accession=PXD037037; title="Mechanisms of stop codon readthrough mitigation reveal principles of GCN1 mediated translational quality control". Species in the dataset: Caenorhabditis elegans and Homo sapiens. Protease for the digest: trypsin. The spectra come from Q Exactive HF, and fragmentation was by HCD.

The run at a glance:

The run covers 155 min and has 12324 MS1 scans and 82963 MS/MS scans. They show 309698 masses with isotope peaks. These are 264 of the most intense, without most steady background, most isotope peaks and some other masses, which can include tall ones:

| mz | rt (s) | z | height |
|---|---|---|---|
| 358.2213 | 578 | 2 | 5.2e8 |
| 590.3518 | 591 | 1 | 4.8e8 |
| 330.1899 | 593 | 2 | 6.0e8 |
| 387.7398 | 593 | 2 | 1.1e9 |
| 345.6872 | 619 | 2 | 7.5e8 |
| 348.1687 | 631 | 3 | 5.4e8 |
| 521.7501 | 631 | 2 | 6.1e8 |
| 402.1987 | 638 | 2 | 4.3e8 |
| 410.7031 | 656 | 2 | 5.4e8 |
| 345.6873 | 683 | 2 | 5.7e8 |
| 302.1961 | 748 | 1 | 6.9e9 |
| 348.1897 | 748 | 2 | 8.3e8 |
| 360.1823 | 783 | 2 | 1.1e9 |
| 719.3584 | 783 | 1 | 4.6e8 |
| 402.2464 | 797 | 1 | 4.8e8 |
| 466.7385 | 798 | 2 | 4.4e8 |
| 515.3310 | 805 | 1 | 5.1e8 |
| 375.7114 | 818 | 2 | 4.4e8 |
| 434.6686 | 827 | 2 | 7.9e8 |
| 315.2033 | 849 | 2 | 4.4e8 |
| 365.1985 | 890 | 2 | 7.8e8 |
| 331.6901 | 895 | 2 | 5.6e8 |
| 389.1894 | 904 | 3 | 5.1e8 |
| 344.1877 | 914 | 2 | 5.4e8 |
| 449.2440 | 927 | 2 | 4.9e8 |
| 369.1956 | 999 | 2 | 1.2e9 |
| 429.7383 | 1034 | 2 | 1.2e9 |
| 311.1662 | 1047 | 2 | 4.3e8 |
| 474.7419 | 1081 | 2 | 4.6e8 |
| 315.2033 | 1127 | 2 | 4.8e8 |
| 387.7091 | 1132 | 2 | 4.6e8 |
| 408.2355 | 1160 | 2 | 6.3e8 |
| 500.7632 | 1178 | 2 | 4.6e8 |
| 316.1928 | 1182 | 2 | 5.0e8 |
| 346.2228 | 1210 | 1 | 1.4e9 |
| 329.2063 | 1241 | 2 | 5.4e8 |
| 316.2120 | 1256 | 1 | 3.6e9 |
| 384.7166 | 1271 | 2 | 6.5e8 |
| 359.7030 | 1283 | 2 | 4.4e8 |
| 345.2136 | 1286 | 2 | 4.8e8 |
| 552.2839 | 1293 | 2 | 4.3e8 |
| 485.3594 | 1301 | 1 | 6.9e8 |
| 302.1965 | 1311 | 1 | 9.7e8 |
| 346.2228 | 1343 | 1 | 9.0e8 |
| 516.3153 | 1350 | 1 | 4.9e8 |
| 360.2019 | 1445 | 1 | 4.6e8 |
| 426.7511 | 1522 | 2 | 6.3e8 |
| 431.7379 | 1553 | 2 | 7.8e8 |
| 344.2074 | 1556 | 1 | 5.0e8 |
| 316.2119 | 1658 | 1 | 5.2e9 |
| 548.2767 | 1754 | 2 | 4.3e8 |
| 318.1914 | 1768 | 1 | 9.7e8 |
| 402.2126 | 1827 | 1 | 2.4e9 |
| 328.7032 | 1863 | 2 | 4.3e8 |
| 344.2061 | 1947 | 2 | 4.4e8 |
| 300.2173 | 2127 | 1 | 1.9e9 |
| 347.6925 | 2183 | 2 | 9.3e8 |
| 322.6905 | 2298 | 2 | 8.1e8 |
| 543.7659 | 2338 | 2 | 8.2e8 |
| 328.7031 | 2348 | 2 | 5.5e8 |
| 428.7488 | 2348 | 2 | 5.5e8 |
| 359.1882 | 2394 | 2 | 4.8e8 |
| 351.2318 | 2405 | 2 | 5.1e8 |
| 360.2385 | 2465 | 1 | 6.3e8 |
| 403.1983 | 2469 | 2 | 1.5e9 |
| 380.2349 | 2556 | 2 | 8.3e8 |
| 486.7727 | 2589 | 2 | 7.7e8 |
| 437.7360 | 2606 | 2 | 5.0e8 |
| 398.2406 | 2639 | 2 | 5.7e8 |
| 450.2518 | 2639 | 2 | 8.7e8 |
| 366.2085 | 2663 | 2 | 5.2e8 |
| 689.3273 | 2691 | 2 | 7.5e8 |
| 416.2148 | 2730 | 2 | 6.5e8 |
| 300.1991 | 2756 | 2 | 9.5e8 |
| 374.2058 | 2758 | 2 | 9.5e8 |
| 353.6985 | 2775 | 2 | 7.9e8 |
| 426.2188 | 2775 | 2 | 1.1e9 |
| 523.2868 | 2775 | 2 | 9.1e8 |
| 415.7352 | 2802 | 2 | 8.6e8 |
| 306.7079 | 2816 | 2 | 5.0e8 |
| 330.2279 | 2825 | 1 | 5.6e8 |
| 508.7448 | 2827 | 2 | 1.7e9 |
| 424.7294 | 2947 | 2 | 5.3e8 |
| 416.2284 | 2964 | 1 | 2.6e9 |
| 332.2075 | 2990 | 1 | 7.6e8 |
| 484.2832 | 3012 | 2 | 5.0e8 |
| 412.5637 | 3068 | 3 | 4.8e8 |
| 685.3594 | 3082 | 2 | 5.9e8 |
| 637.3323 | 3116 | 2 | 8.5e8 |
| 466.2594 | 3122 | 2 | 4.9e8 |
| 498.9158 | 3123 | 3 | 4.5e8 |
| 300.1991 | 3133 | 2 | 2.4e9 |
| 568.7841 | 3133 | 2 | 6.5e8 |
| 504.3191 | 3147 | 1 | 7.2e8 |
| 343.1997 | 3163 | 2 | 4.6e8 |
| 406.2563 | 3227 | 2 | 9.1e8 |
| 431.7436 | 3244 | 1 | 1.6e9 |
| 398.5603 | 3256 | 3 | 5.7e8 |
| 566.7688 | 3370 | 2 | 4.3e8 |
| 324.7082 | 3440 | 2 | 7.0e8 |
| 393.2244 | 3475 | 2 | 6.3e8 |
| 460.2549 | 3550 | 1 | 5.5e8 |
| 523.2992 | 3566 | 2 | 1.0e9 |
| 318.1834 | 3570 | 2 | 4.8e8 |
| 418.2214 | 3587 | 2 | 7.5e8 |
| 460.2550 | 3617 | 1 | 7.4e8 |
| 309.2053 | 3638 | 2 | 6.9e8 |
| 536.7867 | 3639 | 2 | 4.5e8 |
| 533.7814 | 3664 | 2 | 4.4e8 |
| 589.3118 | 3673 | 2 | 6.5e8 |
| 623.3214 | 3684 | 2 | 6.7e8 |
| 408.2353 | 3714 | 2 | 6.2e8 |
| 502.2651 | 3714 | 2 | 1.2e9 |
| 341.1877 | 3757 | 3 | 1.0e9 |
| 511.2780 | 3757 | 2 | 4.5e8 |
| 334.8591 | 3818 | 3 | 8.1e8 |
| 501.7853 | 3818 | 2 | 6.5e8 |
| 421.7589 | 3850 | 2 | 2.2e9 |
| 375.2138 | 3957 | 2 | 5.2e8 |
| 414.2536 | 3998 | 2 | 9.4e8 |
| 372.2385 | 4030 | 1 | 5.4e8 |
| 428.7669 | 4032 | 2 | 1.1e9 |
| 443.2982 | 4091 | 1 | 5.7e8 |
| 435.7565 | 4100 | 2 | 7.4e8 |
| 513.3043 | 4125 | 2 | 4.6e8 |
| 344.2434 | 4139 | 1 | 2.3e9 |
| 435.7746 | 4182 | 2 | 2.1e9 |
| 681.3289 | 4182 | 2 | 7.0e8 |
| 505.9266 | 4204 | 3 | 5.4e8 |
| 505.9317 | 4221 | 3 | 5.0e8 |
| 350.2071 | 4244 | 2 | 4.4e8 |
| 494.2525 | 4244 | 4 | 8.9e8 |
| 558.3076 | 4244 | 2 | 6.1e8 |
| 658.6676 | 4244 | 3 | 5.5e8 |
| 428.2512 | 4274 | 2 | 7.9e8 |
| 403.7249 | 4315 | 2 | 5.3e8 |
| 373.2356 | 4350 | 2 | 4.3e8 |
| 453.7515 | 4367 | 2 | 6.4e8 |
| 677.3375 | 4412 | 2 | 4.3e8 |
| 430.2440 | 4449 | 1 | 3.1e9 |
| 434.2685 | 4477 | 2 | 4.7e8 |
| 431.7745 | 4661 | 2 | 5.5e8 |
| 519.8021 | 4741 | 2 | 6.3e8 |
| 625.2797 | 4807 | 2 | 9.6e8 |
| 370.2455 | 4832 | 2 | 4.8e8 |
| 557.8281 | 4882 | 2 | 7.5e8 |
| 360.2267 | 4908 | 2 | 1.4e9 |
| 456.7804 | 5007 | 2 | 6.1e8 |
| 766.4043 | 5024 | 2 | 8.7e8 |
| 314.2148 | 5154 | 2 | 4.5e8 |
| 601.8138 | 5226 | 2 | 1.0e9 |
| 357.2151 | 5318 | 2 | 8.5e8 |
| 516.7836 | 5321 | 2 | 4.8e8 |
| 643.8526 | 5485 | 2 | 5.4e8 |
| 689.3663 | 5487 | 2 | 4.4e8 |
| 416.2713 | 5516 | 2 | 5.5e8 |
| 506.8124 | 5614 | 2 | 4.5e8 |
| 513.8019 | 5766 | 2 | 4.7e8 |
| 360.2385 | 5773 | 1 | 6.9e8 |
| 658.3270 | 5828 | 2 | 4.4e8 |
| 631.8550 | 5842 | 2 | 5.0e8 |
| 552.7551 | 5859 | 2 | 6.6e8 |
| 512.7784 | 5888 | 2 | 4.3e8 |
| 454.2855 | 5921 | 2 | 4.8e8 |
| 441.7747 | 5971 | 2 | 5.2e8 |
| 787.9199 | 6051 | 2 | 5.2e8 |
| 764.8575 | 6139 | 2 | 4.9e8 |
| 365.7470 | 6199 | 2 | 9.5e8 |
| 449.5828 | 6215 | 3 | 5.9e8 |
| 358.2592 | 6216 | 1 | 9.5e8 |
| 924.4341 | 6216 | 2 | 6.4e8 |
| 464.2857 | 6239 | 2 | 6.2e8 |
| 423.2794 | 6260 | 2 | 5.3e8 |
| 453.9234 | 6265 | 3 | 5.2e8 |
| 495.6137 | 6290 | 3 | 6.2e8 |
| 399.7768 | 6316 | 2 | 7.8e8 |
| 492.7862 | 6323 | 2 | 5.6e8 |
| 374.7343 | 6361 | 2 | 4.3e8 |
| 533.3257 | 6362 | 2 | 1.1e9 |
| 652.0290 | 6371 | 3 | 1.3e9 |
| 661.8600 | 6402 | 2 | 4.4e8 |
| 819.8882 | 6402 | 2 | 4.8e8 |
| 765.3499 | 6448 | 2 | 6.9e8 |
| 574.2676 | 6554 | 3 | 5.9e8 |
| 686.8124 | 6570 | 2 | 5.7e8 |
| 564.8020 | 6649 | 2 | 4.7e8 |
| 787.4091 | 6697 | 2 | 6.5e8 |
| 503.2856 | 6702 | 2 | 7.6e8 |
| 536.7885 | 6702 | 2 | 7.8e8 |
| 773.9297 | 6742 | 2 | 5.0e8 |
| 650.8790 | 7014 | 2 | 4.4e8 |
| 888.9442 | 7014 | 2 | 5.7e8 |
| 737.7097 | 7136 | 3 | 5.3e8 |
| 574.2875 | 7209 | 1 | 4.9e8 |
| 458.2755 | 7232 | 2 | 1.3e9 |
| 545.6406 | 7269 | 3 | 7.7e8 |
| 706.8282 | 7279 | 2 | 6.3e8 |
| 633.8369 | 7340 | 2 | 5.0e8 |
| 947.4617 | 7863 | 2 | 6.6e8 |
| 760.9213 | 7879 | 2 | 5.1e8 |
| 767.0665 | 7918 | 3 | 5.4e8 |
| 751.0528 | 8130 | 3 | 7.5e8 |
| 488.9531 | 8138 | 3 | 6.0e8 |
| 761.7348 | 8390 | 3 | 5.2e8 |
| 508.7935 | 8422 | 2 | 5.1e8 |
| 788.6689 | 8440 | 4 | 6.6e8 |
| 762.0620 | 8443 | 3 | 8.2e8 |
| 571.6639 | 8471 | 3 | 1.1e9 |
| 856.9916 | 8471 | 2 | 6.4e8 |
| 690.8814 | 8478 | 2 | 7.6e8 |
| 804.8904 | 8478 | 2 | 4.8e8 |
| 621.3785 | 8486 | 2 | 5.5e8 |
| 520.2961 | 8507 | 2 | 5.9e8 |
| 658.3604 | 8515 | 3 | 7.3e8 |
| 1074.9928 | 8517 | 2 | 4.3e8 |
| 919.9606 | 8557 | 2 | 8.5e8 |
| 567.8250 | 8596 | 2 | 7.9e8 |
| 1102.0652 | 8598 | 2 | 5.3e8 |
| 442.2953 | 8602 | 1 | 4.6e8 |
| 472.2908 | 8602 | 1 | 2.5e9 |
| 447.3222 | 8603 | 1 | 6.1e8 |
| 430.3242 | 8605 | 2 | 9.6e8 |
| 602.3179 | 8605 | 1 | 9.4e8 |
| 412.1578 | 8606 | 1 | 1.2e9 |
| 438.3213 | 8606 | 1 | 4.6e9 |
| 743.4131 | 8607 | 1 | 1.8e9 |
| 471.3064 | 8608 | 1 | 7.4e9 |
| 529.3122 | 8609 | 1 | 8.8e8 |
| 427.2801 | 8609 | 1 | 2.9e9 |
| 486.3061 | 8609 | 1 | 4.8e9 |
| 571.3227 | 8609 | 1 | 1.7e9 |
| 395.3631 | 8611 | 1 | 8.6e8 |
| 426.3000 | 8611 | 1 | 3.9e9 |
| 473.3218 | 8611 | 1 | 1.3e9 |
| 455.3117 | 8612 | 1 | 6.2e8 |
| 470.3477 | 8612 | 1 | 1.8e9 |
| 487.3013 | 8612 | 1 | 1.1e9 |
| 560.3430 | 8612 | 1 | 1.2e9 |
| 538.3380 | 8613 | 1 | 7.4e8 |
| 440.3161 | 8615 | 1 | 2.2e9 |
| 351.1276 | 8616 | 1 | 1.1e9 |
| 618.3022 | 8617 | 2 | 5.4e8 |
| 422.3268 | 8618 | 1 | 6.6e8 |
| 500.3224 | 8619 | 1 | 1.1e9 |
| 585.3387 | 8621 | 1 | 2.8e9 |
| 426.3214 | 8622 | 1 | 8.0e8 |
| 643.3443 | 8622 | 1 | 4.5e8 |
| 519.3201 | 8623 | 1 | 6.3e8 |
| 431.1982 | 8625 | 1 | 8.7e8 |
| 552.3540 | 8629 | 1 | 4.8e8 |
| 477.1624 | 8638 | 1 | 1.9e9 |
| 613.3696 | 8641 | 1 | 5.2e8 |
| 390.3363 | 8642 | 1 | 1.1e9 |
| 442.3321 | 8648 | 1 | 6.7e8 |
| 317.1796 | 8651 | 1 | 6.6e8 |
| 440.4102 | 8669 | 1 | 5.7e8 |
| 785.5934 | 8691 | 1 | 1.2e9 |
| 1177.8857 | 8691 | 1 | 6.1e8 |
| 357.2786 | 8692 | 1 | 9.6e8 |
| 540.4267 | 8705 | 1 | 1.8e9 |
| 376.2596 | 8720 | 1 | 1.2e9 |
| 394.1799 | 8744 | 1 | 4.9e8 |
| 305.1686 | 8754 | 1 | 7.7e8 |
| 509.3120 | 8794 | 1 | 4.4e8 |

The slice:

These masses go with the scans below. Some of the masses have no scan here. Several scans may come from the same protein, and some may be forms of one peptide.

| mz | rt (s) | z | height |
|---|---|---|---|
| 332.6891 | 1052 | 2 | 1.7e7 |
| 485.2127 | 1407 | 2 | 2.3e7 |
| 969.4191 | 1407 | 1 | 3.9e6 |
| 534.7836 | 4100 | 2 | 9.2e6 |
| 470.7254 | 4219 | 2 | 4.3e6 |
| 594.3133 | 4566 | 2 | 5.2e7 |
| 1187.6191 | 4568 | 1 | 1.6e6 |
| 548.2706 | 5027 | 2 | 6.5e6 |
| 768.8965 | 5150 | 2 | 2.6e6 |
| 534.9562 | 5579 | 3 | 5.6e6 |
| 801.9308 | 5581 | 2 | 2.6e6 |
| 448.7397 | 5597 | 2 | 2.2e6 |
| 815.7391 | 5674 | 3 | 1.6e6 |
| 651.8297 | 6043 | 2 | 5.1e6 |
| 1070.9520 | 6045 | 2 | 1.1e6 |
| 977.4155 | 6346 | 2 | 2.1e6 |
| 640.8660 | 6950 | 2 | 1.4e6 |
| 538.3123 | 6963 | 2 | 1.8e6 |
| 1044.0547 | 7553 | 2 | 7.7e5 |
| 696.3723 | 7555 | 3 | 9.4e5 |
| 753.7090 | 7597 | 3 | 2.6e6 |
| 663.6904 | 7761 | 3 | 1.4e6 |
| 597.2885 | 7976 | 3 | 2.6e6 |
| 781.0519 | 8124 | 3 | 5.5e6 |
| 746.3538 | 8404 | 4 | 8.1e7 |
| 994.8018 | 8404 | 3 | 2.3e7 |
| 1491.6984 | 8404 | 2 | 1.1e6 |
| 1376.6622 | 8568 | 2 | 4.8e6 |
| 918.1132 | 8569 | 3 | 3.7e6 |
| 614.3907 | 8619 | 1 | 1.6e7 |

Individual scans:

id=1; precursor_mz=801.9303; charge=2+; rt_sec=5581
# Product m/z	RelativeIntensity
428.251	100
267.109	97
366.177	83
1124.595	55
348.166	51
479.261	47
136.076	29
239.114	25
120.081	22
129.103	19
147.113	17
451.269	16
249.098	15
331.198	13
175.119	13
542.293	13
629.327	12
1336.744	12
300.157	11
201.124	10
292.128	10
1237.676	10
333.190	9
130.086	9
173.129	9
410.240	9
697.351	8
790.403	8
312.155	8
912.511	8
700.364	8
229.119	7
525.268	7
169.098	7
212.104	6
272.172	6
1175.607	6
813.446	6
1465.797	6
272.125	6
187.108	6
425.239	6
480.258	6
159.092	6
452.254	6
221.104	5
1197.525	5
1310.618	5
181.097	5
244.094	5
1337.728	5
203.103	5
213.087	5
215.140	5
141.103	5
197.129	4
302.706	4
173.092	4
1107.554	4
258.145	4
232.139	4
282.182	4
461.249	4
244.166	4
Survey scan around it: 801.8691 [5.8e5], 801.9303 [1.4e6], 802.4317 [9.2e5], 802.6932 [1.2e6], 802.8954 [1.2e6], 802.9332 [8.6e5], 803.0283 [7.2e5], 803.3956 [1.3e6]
Proposed peptides:
- HEVIPDVLASNPPSK, secure, 99%
Ion assignments: y1-H2O 129.103, y1-NH3 130.086, y1 147.113, internal EV-CO 201.124, internal NP 212.104, internal PD 213.087, internal EV 229.119, a2 239.114, b2-H2O 249.098, b2 267.109, internal PDV 312.155, y3 331.198, b3-H2O 348.166, b3 366.177, y4-H2O 410.240, internal VIPD 425.239, y4 428.251, a4 451.269, b8++ 452.254, b4-H2O 461.249, b4 479.261, y5-NH3 525.268, y5 542.293, y6 629.327, y7 700.364, b7 790.403, y8 813.446, y9 912.511, y11 1124.595, b11 1175.607, y12 1237.676, y13 1336.744, y14 1465.797

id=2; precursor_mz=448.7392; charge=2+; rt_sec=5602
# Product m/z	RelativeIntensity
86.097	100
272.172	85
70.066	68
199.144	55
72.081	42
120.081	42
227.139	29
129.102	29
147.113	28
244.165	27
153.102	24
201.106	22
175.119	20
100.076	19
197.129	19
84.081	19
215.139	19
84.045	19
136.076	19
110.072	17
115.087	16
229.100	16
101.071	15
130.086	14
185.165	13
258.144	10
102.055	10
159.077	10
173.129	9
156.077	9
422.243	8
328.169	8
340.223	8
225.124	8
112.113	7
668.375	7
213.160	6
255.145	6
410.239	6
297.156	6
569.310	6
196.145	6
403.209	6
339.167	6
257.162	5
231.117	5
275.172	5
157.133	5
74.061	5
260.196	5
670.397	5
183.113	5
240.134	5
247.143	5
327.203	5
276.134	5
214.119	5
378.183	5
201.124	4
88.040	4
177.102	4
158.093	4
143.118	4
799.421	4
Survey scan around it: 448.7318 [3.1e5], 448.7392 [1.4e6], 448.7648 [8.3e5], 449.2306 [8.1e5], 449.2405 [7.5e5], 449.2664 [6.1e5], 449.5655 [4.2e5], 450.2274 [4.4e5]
Proposed peptides:
- PMVFFQK, probable, 95%
Ion assignments: P immonium 70.066, V immonium 72.081, Q-NH3 immonium 84.045, K-NH3 immonium 84.081, Q immonium 101.071, F immonium 120.081, y1-H2O 129.102, y1-NH3 130.086, y1 147.113, a2 201.106, b2 229.100, y2-H2O 257.162, y2-NH3 258.144, y2 275.172, b3 328.169, internal MVF 378.183, y3 422.243, y4 569.310, y5 668.375, y6 799.421

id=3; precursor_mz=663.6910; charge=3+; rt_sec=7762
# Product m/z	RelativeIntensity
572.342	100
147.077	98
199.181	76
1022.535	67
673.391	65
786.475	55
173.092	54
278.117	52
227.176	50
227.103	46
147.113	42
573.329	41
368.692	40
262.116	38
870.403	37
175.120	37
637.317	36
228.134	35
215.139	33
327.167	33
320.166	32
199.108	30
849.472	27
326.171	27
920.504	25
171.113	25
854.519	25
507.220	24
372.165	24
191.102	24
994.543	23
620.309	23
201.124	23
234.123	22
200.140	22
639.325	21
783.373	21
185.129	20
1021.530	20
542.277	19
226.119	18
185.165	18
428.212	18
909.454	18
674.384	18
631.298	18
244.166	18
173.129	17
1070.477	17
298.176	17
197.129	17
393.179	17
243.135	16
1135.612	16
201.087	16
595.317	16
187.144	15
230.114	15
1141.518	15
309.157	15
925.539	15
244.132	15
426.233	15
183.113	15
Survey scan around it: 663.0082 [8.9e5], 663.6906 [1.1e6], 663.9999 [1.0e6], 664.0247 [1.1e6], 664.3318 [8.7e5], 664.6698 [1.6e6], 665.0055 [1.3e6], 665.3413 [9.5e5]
Proposed peptides:
- FNSGVEANLGNVLTPTQVK isolated at M+1, probable, 90%
Ion assignments: y1 147.113, a2 234.123, b2 262.116, y5 572.342, y6 673.391, y7 786.475

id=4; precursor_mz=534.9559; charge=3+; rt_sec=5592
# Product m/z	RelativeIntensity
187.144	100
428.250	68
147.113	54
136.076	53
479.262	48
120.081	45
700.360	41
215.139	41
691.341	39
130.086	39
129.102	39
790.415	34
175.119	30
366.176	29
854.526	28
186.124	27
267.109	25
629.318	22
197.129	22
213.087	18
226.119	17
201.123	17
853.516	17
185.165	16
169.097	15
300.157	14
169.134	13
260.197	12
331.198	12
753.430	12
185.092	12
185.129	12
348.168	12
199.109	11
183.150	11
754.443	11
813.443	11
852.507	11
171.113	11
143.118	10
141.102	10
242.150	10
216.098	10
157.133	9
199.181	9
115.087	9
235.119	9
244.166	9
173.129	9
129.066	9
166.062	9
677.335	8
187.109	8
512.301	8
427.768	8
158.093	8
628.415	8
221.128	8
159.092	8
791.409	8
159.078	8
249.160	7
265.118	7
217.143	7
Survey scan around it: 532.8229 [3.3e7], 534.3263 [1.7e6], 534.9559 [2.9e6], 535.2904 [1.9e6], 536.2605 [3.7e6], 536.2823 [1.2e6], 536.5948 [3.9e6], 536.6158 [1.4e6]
The same neutral mass as scan 1, in a different charge state and at about the same time. Shared peaks include that scan's b4, b7, y1, y3, y4, y6, y7 and y8.
Proposed peptides:
- HEVIPDVLASNPPSK, secure, 99%
Ion assignments: y1-H2O 129.102, y1-NH3 130.086, y1 147.113, b2 267.109, y3 331.198, b3-H2O 348.168, b3 366.176, y4 428.250, b4 479.262, y6 629.318, b6 691.341, y7 700.360, b7 790.415, y8 813.443

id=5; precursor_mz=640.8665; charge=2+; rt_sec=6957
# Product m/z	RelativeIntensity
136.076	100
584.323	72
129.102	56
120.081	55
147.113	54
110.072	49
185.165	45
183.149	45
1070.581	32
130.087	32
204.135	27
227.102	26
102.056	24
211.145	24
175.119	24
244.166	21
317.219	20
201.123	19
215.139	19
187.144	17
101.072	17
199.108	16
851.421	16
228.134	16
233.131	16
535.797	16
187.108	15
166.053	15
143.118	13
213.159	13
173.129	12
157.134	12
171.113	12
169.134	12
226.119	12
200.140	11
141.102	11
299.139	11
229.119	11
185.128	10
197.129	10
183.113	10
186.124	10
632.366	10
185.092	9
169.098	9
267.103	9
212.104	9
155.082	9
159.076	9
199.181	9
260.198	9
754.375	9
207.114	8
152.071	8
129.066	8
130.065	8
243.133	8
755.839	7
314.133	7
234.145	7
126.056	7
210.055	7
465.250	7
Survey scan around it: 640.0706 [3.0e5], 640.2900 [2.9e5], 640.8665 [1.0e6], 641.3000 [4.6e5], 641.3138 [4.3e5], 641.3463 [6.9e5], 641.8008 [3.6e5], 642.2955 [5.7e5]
Proposed peptides:
- LPPNNLSLDLGK, secure, 99%
Ion assignments: y1-H2O 129.102, y1-NH3 130.087, y1 147.113, a2 183.149, y2-H2O 186.124, y2-NH3 187.108, y2 204.135, b2 211.145, y3 317.219, y10++ 535.797, y11++ 584.323, y6 632.366, y10 1070.581

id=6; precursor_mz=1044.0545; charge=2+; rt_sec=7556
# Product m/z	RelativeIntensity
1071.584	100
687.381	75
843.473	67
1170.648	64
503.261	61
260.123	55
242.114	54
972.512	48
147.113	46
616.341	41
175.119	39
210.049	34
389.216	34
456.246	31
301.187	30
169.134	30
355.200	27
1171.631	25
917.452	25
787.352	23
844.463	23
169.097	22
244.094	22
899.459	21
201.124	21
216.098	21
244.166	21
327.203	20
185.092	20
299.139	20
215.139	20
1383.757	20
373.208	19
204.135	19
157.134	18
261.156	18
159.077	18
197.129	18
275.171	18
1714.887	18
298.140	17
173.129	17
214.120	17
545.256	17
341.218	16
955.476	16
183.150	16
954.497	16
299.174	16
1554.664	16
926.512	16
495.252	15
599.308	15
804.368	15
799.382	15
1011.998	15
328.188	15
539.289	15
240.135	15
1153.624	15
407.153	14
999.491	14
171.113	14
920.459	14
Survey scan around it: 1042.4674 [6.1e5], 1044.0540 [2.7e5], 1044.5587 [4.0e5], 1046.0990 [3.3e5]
Proposed peptides:
- TGTLTTDNLVVEGVALNNQK, secure, 99%
Ion assignments: y1 147.113, b2 159.077, internal VA 171.113, internal TL-H2O 197.129, internal TL 215.139, b3-H2O 242.114, b3 260.123, y2 275.171, internal ALN 299.174, internal NLV 327.203, internal VVE 328.188, internal GVAL 341.218, b4-H2O 355.200, b4 373.208, y3 389.216, b5-H2O 456.246, y4 503.261, y5-NH3 599.308, y5 616.341, y6 687.381, b8-NH3 787.352, b8 804.368, y8 843.473, b9-H2O 899.459, b9 917.452, y9-H2O 954.497, y9-NH3 955.476, y9 972.512, b10-NH3 999.491, y10 1071.584, y11-NH3 1153.624, y11 1170.648, y16 1714.887

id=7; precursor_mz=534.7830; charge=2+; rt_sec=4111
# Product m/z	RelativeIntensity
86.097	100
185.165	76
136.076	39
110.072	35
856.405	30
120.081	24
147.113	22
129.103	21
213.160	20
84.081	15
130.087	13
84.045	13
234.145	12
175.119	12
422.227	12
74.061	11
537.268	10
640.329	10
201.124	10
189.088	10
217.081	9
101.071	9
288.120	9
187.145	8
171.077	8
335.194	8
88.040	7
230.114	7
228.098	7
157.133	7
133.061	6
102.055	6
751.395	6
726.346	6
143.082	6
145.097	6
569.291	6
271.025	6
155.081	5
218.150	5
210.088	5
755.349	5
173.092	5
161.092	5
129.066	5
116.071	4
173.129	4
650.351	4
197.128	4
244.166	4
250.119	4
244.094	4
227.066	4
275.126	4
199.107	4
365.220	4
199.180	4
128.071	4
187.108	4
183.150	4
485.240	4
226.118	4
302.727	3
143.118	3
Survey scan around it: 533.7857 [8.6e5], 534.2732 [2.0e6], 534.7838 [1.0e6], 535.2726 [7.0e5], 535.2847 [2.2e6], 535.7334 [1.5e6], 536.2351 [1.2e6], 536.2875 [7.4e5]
Proposed peptides:
- LVTDAFSTSK, secure, 99%
Ion assignments: T immonium 74.061, K-NH3 immonium 84.081, L/I immonium 86.097, D immonium 88.040, F immonium 120.081, y1-H2O 129.103, y1-NH3 130.087, y1 147.113, internal ST-CO 161.092, internal ST-H2O 171.077, internal VT-CO 173.129, a2 185.165, internal ST 189.088, internal VT 201.124, b2 213.160, internal TD 217.081, y2 234.145, internal TDA 288.120, y3 335.194, y4 422.227, y5 569.291, y6 640.329, y7 755.349, y8 856.405

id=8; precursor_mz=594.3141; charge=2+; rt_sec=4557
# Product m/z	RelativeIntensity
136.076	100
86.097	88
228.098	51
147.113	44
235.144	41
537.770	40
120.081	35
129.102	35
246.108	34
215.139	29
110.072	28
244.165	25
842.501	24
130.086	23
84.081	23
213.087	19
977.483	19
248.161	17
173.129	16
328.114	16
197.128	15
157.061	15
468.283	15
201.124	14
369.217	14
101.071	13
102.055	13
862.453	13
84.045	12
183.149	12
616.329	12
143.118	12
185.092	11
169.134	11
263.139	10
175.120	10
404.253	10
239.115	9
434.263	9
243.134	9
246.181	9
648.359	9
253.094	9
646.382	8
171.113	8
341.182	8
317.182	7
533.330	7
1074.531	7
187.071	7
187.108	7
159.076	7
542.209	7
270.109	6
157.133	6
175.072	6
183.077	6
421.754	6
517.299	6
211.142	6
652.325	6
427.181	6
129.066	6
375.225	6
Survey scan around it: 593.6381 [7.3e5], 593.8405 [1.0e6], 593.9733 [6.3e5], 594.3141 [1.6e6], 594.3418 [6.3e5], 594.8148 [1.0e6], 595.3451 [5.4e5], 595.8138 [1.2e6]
Proposed peptides:
- LPDDVDVSTVK, secure, 99%
Ion assignments: K-NH3 immonium 84.081, L/I immonium 86.097, y1-H2O 129.102, y1-NH3 130.086, y1 147.113, a2 183.149, b2 211.142, y2 246.181, internal PDD 328.114, internal PDDV 427.181, y4 434.263, y5 533.330, y10++ 537.770, internal PDDVD 542.209, y6 648.359, y8 862.453, y9 977.483, y10 1074.531
Likely co-fragmented peptide: SSAVPVTAVVEK, 2+, precursor 593.84. Ions: b2 175.072, b3 246.108, y3 375.225, y6 646.382, y8 842.501

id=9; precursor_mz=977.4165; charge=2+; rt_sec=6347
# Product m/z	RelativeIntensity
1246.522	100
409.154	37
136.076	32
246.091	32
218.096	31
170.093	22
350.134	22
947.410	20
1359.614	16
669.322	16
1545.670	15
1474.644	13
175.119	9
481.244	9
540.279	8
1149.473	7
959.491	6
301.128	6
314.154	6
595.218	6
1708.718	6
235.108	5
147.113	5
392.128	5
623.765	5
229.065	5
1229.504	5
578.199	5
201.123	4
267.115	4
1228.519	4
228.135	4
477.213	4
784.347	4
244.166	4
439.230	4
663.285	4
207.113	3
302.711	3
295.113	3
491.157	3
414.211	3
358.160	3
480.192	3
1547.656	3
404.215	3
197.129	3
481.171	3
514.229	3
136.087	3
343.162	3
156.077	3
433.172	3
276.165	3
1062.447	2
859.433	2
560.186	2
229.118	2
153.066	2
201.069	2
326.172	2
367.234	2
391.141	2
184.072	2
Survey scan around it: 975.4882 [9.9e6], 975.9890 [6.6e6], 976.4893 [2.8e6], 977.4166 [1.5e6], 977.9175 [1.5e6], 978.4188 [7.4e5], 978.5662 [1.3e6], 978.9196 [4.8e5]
Proposed peptides:
- NMYADLPSDYDETYTR, secure, 99%
Ion assignments: Y immonium 136.076, y1 175.119, internal DL-CO 201.123, internal YA-CO 207.113, a2 218.096, b2-NH3 229.065, internal DL 229.118, internal YA 235.108, b2 246.091, internal MY-CO 267.115, y2 276.165, internal MY 295.113, internal DLP 326.172, internal YAD 350.134, b3-H2O 391.141, b3-NH3 392.128, b3 409.154, y3 439.230, b4 480.192, y4 540.279, b5 595.218, y10++ 623.765, y5 669.322, y6 784.347, y7 947.410, y8 1062.447, y9 1149.473, y10-H2O 1228.519, y10-NH3 1229.504, y10 1246.522, y11 1359.614, y12 1474.644, y13 1545.670

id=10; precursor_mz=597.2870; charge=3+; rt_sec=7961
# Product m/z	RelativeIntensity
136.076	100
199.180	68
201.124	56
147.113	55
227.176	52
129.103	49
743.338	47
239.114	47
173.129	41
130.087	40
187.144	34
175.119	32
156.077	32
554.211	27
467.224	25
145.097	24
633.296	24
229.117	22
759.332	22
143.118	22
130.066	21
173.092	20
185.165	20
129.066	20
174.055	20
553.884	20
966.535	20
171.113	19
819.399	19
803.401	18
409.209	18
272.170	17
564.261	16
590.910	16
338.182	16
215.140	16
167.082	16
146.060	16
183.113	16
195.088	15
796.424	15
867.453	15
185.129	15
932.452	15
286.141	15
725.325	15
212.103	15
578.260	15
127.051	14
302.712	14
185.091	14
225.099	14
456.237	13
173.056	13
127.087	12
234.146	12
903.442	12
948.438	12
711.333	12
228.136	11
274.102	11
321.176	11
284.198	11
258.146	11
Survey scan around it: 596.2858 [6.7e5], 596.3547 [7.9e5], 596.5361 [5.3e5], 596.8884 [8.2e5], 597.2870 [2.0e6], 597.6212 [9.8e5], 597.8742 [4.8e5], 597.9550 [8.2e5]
Proposed peptides:
- HTVEEFVEGLSH(ox)FDK, outside chance, 30%
Ion assignments: y1-H2O 129.103, y1-NH3 130.087, y1 147.113, b2 239.114, internal GLS 258.146, internal VEG 286.141, b3 338.182, y3 409.209, b4 467.224, b5-H2O 578.260, b6-H2O 725.325, b6 743.338, y7 819.399, y8 948.438

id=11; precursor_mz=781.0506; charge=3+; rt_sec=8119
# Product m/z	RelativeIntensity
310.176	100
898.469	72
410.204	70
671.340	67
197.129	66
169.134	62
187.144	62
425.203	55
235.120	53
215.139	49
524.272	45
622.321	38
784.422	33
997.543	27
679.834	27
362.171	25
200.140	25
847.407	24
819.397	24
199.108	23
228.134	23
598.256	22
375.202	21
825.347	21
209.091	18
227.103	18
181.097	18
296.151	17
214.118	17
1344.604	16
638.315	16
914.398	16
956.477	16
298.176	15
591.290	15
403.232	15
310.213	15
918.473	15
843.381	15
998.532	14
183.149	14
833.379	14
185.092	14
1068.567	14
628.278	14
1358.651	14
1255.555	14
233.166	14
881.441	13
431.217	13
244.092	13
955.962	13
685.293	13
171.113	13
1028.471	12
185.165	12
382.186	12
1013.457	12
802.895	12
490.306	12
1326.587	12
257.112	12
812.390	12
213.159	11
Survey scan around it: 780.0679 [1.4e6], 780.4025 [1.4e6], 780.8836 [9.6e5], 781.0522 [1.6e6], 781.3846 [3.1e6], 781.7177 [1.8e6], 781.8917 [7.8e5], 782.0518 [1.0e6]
Proposed peptides:
- LTTDPHFSESGTAVNLFVDYK, secure, 99%
Ion assignments: internal AV 171.113, a2 187.144, b2-H2O 197.129, internal NL-CO 200.140, internal VN 214.118, b2 215.139, internal NL 228.134, internal PH 235.120, b3-H2O 298.176, y2 310.176, internal FVD 362.171, internal NLF 375.202, internal PHF 382.186, y3 425.203, b4 431.217, y4 524.272, b12-H2O++ 628.278, y5 671.340, internal PHFSES 685.293, y6 784.422, b7 812.390, y7-NH3 881.441, y7 898.469, y17++ 955.962, y8 997.543, b9 1028.471, y9 1068.567, b12-H2O 1255.555, b13-H2O 1326.587, b13 1344.604

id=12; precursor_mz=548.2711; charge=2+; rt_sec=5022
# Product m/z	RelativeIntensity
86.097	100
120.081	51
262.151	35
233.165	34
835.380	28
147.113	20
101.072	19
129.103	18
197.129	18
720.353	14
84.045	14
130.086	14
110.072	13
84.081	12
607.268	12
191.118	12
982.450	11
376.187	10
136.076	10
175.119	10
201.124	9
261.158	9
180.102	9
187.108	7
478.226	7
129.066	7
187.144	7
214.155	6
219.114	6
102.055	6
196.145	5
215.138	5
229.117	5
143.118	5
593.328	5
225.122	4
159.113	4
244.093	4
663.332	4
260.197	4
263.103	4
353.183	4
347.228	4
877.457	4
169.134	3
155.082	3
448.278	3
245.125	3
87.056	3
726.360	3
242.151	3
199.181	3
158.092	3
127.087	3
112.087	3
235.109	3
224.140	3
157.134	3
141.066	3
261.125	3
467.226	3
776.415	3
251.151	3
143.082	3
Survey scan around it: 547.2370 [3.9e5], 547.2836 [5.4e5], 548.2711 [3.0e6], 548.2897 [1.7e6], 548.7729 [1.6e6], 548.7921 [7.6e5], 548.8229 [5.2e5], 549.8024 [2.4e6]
Proposed peptides:
- IFDIETDSR, secure, 99%
Ion assignments: E-H2O immonium 84.045, L/I immonium 86.097, E immonium 102.055, R-NH3 immonium 112.087, F immonium 120.081, y1-NH3 158.092, y1 175.119, internal DI-CO 201.124, internal DI 229.117, a2 233.165, internal FD-CO 235.109, y2-NH3 245.125, b2 261.158, y2 262.151, internal FD 263.103, b3 376.187, y4 478.226, y5 607.268, y6 720.353, y7 835.380, y8 982.450

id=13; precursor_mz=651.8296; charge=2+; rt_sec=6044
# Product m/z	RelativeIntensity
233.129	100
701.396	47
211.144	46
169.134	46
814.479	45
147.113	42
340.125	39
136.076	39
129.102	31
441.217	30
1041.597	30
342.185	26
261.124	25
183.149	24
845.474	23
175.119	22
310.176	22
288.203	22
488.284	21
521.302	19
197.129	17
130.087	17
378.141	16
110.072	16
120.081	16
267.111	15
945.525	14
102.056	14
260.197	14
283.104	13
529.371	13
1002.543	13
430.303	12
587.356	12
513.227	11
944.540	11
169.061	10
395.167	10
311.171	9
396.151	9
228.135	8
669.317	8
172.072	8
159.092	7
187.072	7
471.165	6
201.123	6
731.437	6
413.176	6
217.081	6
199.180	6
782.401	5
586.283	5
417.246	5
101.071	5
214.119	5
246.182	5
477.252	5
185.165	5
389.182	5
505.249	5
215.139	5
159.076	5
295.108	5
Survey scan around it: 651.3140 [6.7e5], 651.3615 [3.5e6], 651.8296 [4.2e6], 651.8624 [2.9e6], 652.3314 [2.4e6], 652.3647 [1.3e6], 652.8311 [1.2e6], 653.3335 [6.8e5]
Proposed peptides:
- EGNGMINVAELR, secure, 99%
Ion assignments: a1 102.056, a2 159.076, b2-H2O 169.061, y1 175.119, b2 187.072, b3-H2O 283.104, y2 288.203, b4-H2O 340.125, y3 417.246, b5-H2O 471.165, y4 488.284, y5 587.356, y6 701.396, y7 814.479, y8 945.525, y9 1002.543

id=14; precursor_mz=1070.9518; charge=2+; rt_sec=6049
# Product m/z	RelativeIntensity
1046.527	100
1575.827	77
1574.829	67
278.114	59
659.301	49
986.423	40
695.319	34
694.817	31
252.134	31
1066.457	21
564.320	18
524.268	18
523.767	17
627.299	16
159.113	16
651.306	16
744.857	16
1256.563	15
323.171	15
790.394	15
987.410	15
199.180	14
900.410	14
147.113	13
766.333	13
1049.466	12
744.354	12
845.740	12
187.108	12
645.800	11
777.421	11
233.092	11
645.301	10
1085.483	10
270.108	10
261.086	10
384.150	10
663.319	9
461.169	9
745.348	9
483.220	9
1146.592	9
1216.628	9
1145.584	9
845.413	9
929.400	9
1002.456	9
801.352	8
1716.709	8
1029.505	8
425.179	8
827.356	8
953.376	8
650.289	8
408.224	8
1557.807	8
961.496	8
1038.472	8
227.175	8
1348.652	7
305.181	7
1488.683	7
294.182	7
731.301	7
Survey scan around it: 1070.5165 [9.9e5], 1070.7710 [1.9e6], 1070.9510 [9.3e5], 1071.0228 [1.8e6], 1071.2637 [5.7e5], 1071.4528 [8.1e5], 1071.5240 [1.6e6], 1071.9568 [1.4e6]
Proposed peptides:
- YNFPSM(ox)EGNVGYDENNFK, secure, 99%
Ion assignments: y1 147.113, b2-NH3 261.086, b2 278.114, y2 294.182, y3 408.224, b3 425.179, y5 651.306, y6 766.333, y7 929.400, y8 986.423, y9 1085.483, y11 1256.563, y15 1716.709

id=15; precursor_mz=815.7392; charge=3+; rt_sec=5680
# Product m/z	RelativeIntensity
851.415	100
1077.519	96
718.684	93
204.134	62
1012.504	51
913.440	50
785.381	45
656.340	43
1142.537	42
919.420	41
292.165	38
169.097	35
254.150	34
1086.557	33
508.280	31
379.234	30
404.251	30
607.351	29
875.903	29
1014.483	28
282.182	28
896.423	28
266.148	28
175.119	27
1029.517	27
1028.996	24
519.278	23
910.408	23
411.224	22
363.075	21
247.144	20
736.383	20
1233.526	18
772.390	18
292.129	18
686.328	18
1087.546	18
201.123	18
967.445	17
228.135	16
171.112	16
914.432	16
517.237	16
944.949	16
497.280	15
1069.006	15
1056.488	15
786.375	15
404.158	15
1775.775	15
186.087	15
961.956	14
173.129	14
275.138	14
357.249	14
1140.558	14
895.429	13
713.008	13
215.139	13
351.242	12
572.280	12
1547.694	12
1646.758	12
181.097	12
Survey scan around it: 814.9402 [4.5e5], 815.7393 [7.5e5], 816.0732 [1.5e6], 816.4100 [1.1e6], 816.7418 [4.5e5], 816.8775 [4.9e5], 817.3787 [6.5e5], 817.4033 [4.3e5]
Proposed peptides:
- YKPPAIEVEDYQVQEHDSIGK, secure, 99%
Ion assignments: y2 204.134, internal PPA 266.148, b2-NH3 275.138, internal PAI 282.182, b2 292.165, internal PPAI 379.234, y4 404.251, internal PAIE 411.224, internal PPAIE 508.280, y5 519.278, y6 656.340, y18+++ 686.328, y19+++ 718.684, y7 785.381, b15++ 895.429, y8-NH3 896.423, y8 913.440, y16++ 944.949, y9 1012.504, y18++ 1028.996, b18-NH3++ 1056.488, y19-NH3++ 1069.006, y19++ 1077.519, y10 1140.558, y13 1547.694, y14 1646.758

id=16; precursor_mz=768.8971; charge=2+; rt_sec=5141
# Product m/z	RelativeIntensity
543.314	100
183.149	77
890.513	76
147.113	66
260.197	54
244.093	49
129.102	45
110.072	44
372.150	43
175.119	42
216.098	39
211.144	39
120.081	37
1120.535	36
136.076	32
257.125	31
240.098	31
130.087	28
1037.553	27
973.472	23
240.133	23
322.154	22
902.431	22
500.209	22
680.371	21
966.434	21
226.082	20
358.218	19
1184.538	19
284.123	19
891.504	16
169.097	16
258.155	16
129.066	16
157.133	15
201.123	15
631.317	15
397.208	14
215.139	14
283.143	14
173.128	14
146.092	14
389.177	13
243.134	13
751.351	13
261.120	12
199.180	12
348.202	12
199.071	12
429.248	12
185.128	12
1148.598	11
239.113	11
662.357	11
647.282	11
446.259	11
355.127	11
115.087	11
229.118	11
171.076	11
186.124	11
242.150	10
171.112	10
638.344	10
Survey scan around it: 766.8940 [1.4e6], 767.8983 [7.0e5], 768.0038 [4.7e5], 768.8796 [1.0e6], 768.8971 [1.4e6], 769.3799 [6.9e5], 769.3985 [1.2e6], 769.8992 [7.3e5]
Proposed peptides:
- NEQQFPLHPADLK, secure, 99%
Ion assignments: H immonium 110.072, F immonium 120.081, y1-H2O 129.102, y1-NH3 130.087, y1 147.113, internal PA 169.097, internal PL-CO 183.149, internal DL-CO 201.123, internal PL 211.144, a2 216.098, b2-H2O 226.082, internal DL 229.118, b2 244.093, internal QQ 257.125, y2 260.197, internal PAD 284.123, internal PLH 348.202, b3-NH3 355.127, b3 372.150, internal PADL 397.208, y4 446.259, b4 500.209, y5 543.314, internal PLHPAD 631.317, y11-H2O++ 638.344, b5 647.282, y6-H2O 662.357, y6 680.371, y8 890.513, y10-NH3 1148.598

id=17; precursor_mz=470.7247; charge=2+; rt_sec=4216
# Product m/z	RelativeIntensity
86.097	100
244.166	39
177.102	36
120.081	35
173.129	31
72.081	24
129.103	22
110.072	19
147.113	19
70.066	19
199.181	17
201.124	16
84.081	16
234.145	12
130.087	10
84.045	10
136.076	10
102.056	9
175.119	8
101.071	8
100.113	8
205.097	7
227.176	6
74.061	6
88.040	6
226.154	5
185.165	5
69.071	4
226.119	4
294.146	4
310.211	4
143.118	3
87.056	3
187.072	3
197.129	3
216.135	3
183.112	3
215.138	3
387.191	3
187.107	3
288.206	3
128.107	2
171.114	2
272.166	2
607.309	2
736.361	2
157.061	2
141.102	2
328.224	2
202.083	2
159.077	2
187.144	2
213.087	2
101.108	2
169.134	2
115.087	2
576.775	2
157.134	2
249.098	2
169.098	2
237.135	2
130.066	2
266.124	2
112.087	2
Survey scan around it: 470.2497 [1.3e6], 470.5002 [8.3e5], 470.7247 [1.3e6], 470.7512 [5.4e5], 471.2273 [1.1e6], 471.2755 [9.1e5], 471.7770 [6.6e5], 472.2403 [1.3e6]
Proposed peptides:
- GFETFDPK, favoured, 65%
Ion assignments: P immonium 70.066, T immonium 74.061, E-H2O immonium 84.045, K-NH3 immonium 84.081, D immonium 88.040, K immonium 101.108, E immonium 102.056, F immonium 120.081, y1-H2O 129.103, y1-NH3 130.087, y1 147.113, a2 177.102, b2 205.097, y2-H2O 226.154, y2 244.166, y5 607.309

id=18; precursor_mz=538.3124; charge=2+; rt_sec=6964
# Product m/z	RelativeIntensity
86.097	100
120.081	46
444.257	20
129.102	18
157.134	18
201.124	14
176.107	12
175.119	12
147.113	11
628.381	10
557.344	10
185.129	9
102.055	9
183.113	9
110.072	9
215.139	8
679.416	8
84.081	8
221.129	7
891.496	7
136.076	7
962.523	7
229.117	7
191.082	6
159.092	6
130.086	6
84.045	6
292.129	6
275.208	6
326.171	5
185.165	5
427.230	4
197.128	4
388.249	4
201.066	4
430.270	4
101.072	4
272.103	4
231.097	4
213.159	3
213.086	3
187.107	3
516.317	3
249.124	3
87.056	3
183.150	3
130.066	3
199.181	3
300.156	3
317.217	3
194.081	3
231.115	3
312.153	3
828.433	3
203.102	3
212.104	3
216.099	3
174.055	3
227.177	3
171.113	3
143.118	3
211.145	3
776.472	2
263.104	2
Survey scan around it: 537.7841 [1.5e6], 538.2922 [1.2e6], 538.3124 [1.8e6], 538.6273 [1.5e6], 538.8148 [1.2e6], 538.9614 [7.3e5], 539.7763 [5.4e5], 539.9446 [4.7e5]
Proposed peptides:
- IADFLQAGLK, secure, 99%
Ion assignments: Q-NH3 immonium 84.045, K-NH3 immonium 84.081, L/I immonium 86.097, Q immonium 101.072, F immonium 120.081, y1-H2O 129.102, y1-NH3 130.086, internal GL-CO 143.118, y1 147.113, a2 157.134, internal GL 171.113, b2 185.129, internal DF 263.104, b3 300.156, y3 317.217, y4 388.249, y5 516.317, y7 776.472, y8 891.496, y9 962.523

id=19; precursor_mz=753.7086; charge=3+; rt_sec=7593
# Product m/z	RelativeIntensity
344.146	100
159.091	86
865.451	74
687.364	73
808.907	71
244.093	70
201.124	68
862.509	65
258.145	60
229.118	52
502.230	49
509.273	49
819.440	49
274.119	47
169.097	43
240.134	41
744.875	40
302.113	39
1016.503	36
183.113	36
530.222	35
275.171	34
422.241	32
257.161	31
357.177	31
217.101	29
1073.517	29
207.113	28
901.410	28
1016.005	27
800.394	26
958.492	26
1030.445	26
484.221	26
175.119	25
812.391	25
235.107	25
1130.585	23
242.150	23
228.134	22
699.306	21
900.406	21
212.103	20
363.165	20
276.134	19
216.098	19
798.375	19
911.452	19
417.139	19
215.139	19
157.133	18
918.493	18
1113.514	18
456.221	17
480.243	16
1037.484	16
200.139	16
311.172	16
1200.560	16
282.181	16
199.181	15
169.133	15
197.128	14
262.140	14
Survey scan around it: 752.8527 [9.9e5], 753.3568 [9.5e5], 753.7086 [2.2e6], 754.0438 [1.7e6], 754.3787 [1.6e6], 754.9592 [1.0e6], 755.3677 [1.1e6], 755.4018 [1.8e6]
Proposed peptides:
- LDDWIQDSRPDVPNVSFQK, secure, 99%
Ion assignments: W immonium 159.091, internal VP-CO 169.133, internal VP 197.128, a2 201.124, internal SF-CO 207.113, internal PN 212.103, internal QD-CO 216.098, b2 229.118, internal SF 235.107, internal IQ 242.150, internal QD 244.093, y2-H2O 257.161, y2-NH3 258.145, internal DW-CO 274.119, y2 275.171, internal FQ 276.134, internal DW 302.113, internal VPN 311.172, b3 344.146, internal IQD 357.177, internal SFQ 363.165, internal DDW 417.139, y3 422.241, internal DSRP 456.221, a4 502.230, y4 509.273, b4 530.222, y12++ 687.364, y13++ 744.875, y14-NH3++ 800.394, y14++ 808.907, y7 819.440, y15++ 865.451, y16++ 958.492, y17++ 1016.005, y9-NH3 1016.503, y18++ 1073.517, y10 1130.585

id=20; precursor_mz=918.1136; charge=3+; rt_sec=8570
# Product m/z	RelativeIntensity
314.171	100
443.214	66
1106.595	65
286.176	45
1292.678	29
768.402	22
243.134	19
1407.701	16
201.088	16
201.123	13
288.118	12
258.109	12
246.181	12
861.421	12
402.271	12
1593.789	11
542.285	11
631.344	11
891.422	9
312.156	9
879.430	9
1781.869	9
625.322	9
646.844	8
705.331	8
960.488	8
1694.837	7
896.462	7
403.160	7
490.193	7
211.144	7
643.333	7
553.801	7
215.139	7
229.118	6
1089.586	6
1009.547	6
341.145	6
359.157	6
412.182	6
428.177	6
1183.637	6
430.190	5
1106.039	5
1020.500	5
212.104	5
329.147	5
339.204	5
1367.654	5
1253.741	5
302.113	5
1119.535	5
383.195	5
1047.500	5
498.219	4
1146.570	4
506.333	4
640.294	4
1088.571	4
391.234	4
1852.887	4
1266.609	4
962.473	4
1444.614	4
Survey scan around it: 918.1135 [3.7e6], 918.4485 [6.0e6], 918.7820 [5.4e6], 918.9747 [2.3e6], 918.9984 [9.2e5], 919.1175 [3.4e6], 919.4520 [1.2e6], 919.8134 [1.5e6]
Proposed peptides:
- (ac)-SAIEVTADAASTWDWPLQHNDGVVK, secure, 99%
Ion assignments: b2 201.088, internal VT 201.123, internal PL 211.144, internal IE-CO 215.139, internal EV 229.118, internal IE 243.134, y2 246.181, internal ADA 258.109, a3 286.176, internal TAD 288.118, internal WD 302.113, b3 314.171, internal ADAA 329.147, internal PLQ 339.204, internal TADA 359.157, y4 402.271, internal TWD 403.160, b4 443.214, internal STWD 490.193, b5 542.285, y10++ 553.801, b6-H2O 625.322, y6 631.344, b6 643.333, y11++ 646.844, internal PLQHND 705.331, y7 768.402, y8-NH3 879.430, y15++ 891.422, y8 896.462, y17++ 962.473, y9 1009.547, y10-H2O 1088.571, y10-NH3 1089.586, y20++ 1106.039, y10 1106.595, y21-H2O++ 1146.570, y11 1292.678, y12 1407.701, y13 1593.789, y14 1694.837, y15 1781.869, y16 1852.887

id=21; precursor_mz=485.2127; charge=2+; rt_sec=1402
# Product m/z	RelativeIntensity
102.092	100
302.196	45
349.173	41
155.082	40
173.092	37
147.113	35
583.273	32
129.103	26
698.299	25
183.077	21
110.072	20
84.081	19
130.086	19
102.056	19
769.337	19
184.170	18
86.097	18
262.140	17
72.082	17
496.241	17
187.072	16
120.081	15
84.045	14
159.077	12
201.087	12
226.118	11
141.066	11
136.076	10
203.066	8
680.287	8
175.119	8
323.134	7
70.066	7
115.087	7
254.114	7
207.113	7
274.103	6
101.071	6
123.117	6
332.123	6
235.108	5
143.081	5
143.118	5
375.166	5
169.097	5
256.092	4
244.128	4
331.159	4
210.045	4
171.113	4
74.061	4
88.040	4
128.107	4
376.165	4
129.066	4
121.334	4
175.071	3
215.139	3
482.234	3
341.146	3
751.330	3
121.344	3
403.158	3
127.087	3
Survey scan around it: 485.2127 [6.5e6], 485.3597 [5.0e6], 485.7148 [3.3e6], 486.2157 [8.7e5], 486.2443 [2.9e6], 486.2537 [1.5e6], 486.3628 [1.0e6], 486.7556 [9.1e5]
Proposed peptides:
- EAADSFSDK, secure, 99%
Ion assignments: E-H2O immonium 84.045, K-NH3 immonium 84.081, D immonium 88.040, a1 102.056, F immonium 120.081, y1-H2O 129.103, y1-NH3 130.086, y1 147.113, a2 173.092, b2-H2O 183.077, b2 201.087, a3 244.128, b3-H2O 254.114, internal ADS-H2O 256.092, y2 262.140, internal ADS 274.103, y3-H2O 331.159, y3 349.173, y7-H2O++ 376.165, y4 496.241, y5 583.273, y6-H2O 680.287, y6 698.299, y7-H2O 751.330, y7 769.337

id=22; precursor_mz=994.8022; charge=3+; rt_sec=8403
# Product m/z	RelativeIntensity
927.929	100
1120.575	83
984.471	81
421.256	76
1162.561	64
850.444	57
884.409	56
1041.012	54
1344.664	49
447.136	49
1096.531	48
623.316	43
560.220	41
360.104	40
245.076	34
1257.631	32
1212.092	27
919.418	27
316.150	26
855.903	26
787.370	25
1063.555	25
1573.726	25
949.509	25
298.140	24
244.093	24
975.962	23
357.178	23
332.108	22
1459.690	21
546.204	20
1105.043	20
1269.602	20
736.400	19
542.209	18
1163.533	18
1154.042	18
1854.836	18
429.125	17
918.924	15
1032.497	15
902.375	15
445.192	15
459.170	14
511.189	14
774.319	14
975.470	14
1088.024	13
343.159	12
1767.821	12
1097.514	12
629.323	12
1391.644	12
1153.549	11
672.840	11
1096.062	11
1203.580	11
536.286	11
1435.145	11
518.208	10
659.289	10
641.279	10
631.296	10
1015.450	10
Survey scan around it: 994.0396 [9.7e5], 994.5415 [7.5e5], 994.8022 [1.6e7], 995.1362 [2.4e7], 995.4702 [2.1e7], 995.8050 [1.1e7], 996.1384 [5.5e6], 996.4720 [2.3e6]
Proposed peptides:
- LSDEDVDQLLSGHNDSHGNVNISDFVR, secure, 99%
Ion assignments: internal DQ 244.093, internal DE 245.076, b3-H2O 298.140, b3 316.150, internal SDE 332.108, internal VDQ 343.159, internal DQL 357.178, internal DED 360.104, y3 421.256, b4 445.192, internal SDED 447.136, internal DEDV 459.170, y4 536.286, b5-H2O 542.209, b5 560.220, y5 623.316, y11++ 629.323, a6 631.296, b6-H2O 641.279, b6 659.289, y12++ 672.840, y6 736.400, b7 774.319, y14++ 787.370, y7 850.444, y15++ 855.903, y16++ 884.409, b8 902.375, y17-H2O++ 918.924, y17-NH3++ 919.418, y17++ 927.929, y8 949.509, y18-H2O++ 975.470, y18-NH3++ 975.962, y18++ 984.471, b9 1015.450, y19-NH3++ 1032.497, y19++ 1041.012, y9 1063.555, y20-NH3++ 1096.531, y20++ 1105.043, y10 1120.575, y21-H2O++ 1153.549, y21-NH3++ 1154.042, y21++ 1162.561, y22-NH3++ 1203.580, y22++ 1212.092, y11 1257.631, y23++ 1269.602, y12 1344.664, y25++ 1391.644, y26++ 1435.145, y13 1459.690, y14 1573.726, y16 1767.821, y17 1854.836

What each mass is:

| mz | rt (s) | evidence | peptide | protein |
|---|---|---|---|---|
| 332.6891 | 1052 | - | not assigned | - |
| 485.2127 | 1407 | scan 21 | EAADSFSDK | pyk-1 |
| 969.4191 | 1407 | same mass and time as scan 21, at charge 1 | EAADSFSDK | pyk-1 |
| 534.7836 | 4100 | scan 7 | LVTDAFSTSK | yars-1 |
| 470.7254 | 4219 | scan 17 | GFETFDPK (uncertain) | dom-3, if the peptide is right |
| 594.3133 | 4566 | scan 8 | LPDDVDVSTVK | hsp-12.2 |
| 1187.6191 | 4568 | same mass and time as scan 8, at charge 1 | LPDDVDVSTVK | hsp-12.2 |
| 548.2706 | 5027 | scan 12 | IFDIETDSR | catp-8 |
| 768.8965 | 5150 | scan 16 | NEQQFPLHPADLK | yars-1 |
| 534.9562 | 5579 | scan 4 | HEVIPDVLASNPPSK | F40A3.3 |
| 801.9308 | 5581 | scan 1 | HEVIPDVLASNPPSK | F40A3.3 |
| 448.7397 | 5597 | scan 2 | PMVFFQK | catp-8 |
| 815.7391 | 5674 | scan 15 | YKPPAIEVEDYQVQEHDSIGK | ver-3 |
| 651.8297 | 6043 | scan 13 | EGNGMINVAELR | mlc-5 |
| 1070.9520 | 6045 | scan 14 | YNFPSM(ox)EGNVGYDENNFK | ver-3 |
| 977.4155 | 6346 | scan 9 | NMYADLPSDYDETYTR | catp-8 |
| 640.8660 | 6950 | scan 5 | LPPNNLSLDLGK | dom-3 |
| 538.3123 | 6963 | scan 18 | IADFLQAGLK | yars-1 |
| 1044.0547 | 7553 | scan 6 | TGTLTTDNLVVEGVALNNQK | catp-8 |
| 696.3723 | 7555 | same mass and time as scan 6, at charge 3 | TGTLTTDNLVVEGVALNNQK | catp-8 |
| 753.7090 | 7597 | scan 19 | LDDWIQDSRPDVPNVSFQK | ver-3 |
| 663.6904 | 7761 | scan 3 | FNSGVEANLGNVLTPTQVK isolated at M+1 | F40A3.3 |
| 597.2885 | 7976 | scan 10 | HTVEEFVEGLSH(ox)FDK (only a guess) | mlc-5, if the peptide is right |
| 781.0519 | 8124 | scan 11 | LTTDPHFSESGTAVNLFVDYK | pyk-1 |
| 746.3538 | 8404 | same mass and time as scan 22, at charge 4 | LSDEDVDQLLSGHNDSHGNVNISDFVR | mlc-5 |
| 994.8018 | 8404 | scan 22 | LSDEDVDQLLSGHNDSHGNVNISDFVR | mlc-5 |
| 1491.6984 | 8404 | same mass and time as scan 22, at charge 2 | LSDEDVDQLLSGHNDSHGNVNISDFVR | mlc-5 |
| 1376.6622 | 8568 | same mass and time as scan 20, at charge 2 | (ac)-SAIEVTADAASTWDWPLQHNDGVVK | hsp-12.2 |
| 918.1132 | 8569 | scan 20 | (ac)-SAIEVTADAASTWDWPLQHNDGVVK | hsp-12.2 |
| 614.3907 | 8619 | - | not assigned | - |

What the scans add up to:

- Scans 1, 3 and 4: 2 peptides of Phosphatidylethanolamine-binding protein homolog F40A3.3 (F40A3.3, O16264). These scans cover residues 45-59 and 65-83 of its 221 residues.
- Scans 2, 6, 9 and 12: 4 peptides of Probable manganese-transporting ATPase catp-8 (catp-8, P90747). These scans cover residues 148-154, 321-329, 485-504 and 615-630 of its 1178 residues.
- Scans 7, 16 and 18: 3 peptides of Tyrosine--tRNA ligase (yars-1, G5ED95). These scans cover residues 70-79, 671-683 and 709-718 of its 722 residues.
- Scans 8 and 20: 2 peptides of Heat shock protein Hsp-12.2 (hsp-12.2, P34328). These scans cover residues 2-26 and 83-93 of its 110 residues.
- Scans 11 and 21: 2 peptides of Pyruvate kinase (pyk-1, B7WNA0). These scans cover residues 479-487 and 524-544 of its 913 residues.
- Scans 13 and 22: 2 peptides of Myosin-2 essential light chain (mlc-5, Q9XVI9). These scans cover residues 90-101 and 111-137 of its 142 residues. Scan 10 may belong here too.
- Scans 14, 15 and 19: 3 peptides of Tyrosine-protein kinase receptor ver-3 (ver-3, Q21038). These scans cover residues 18-38, 62-79 and 1192-1210 of its 1227 residues.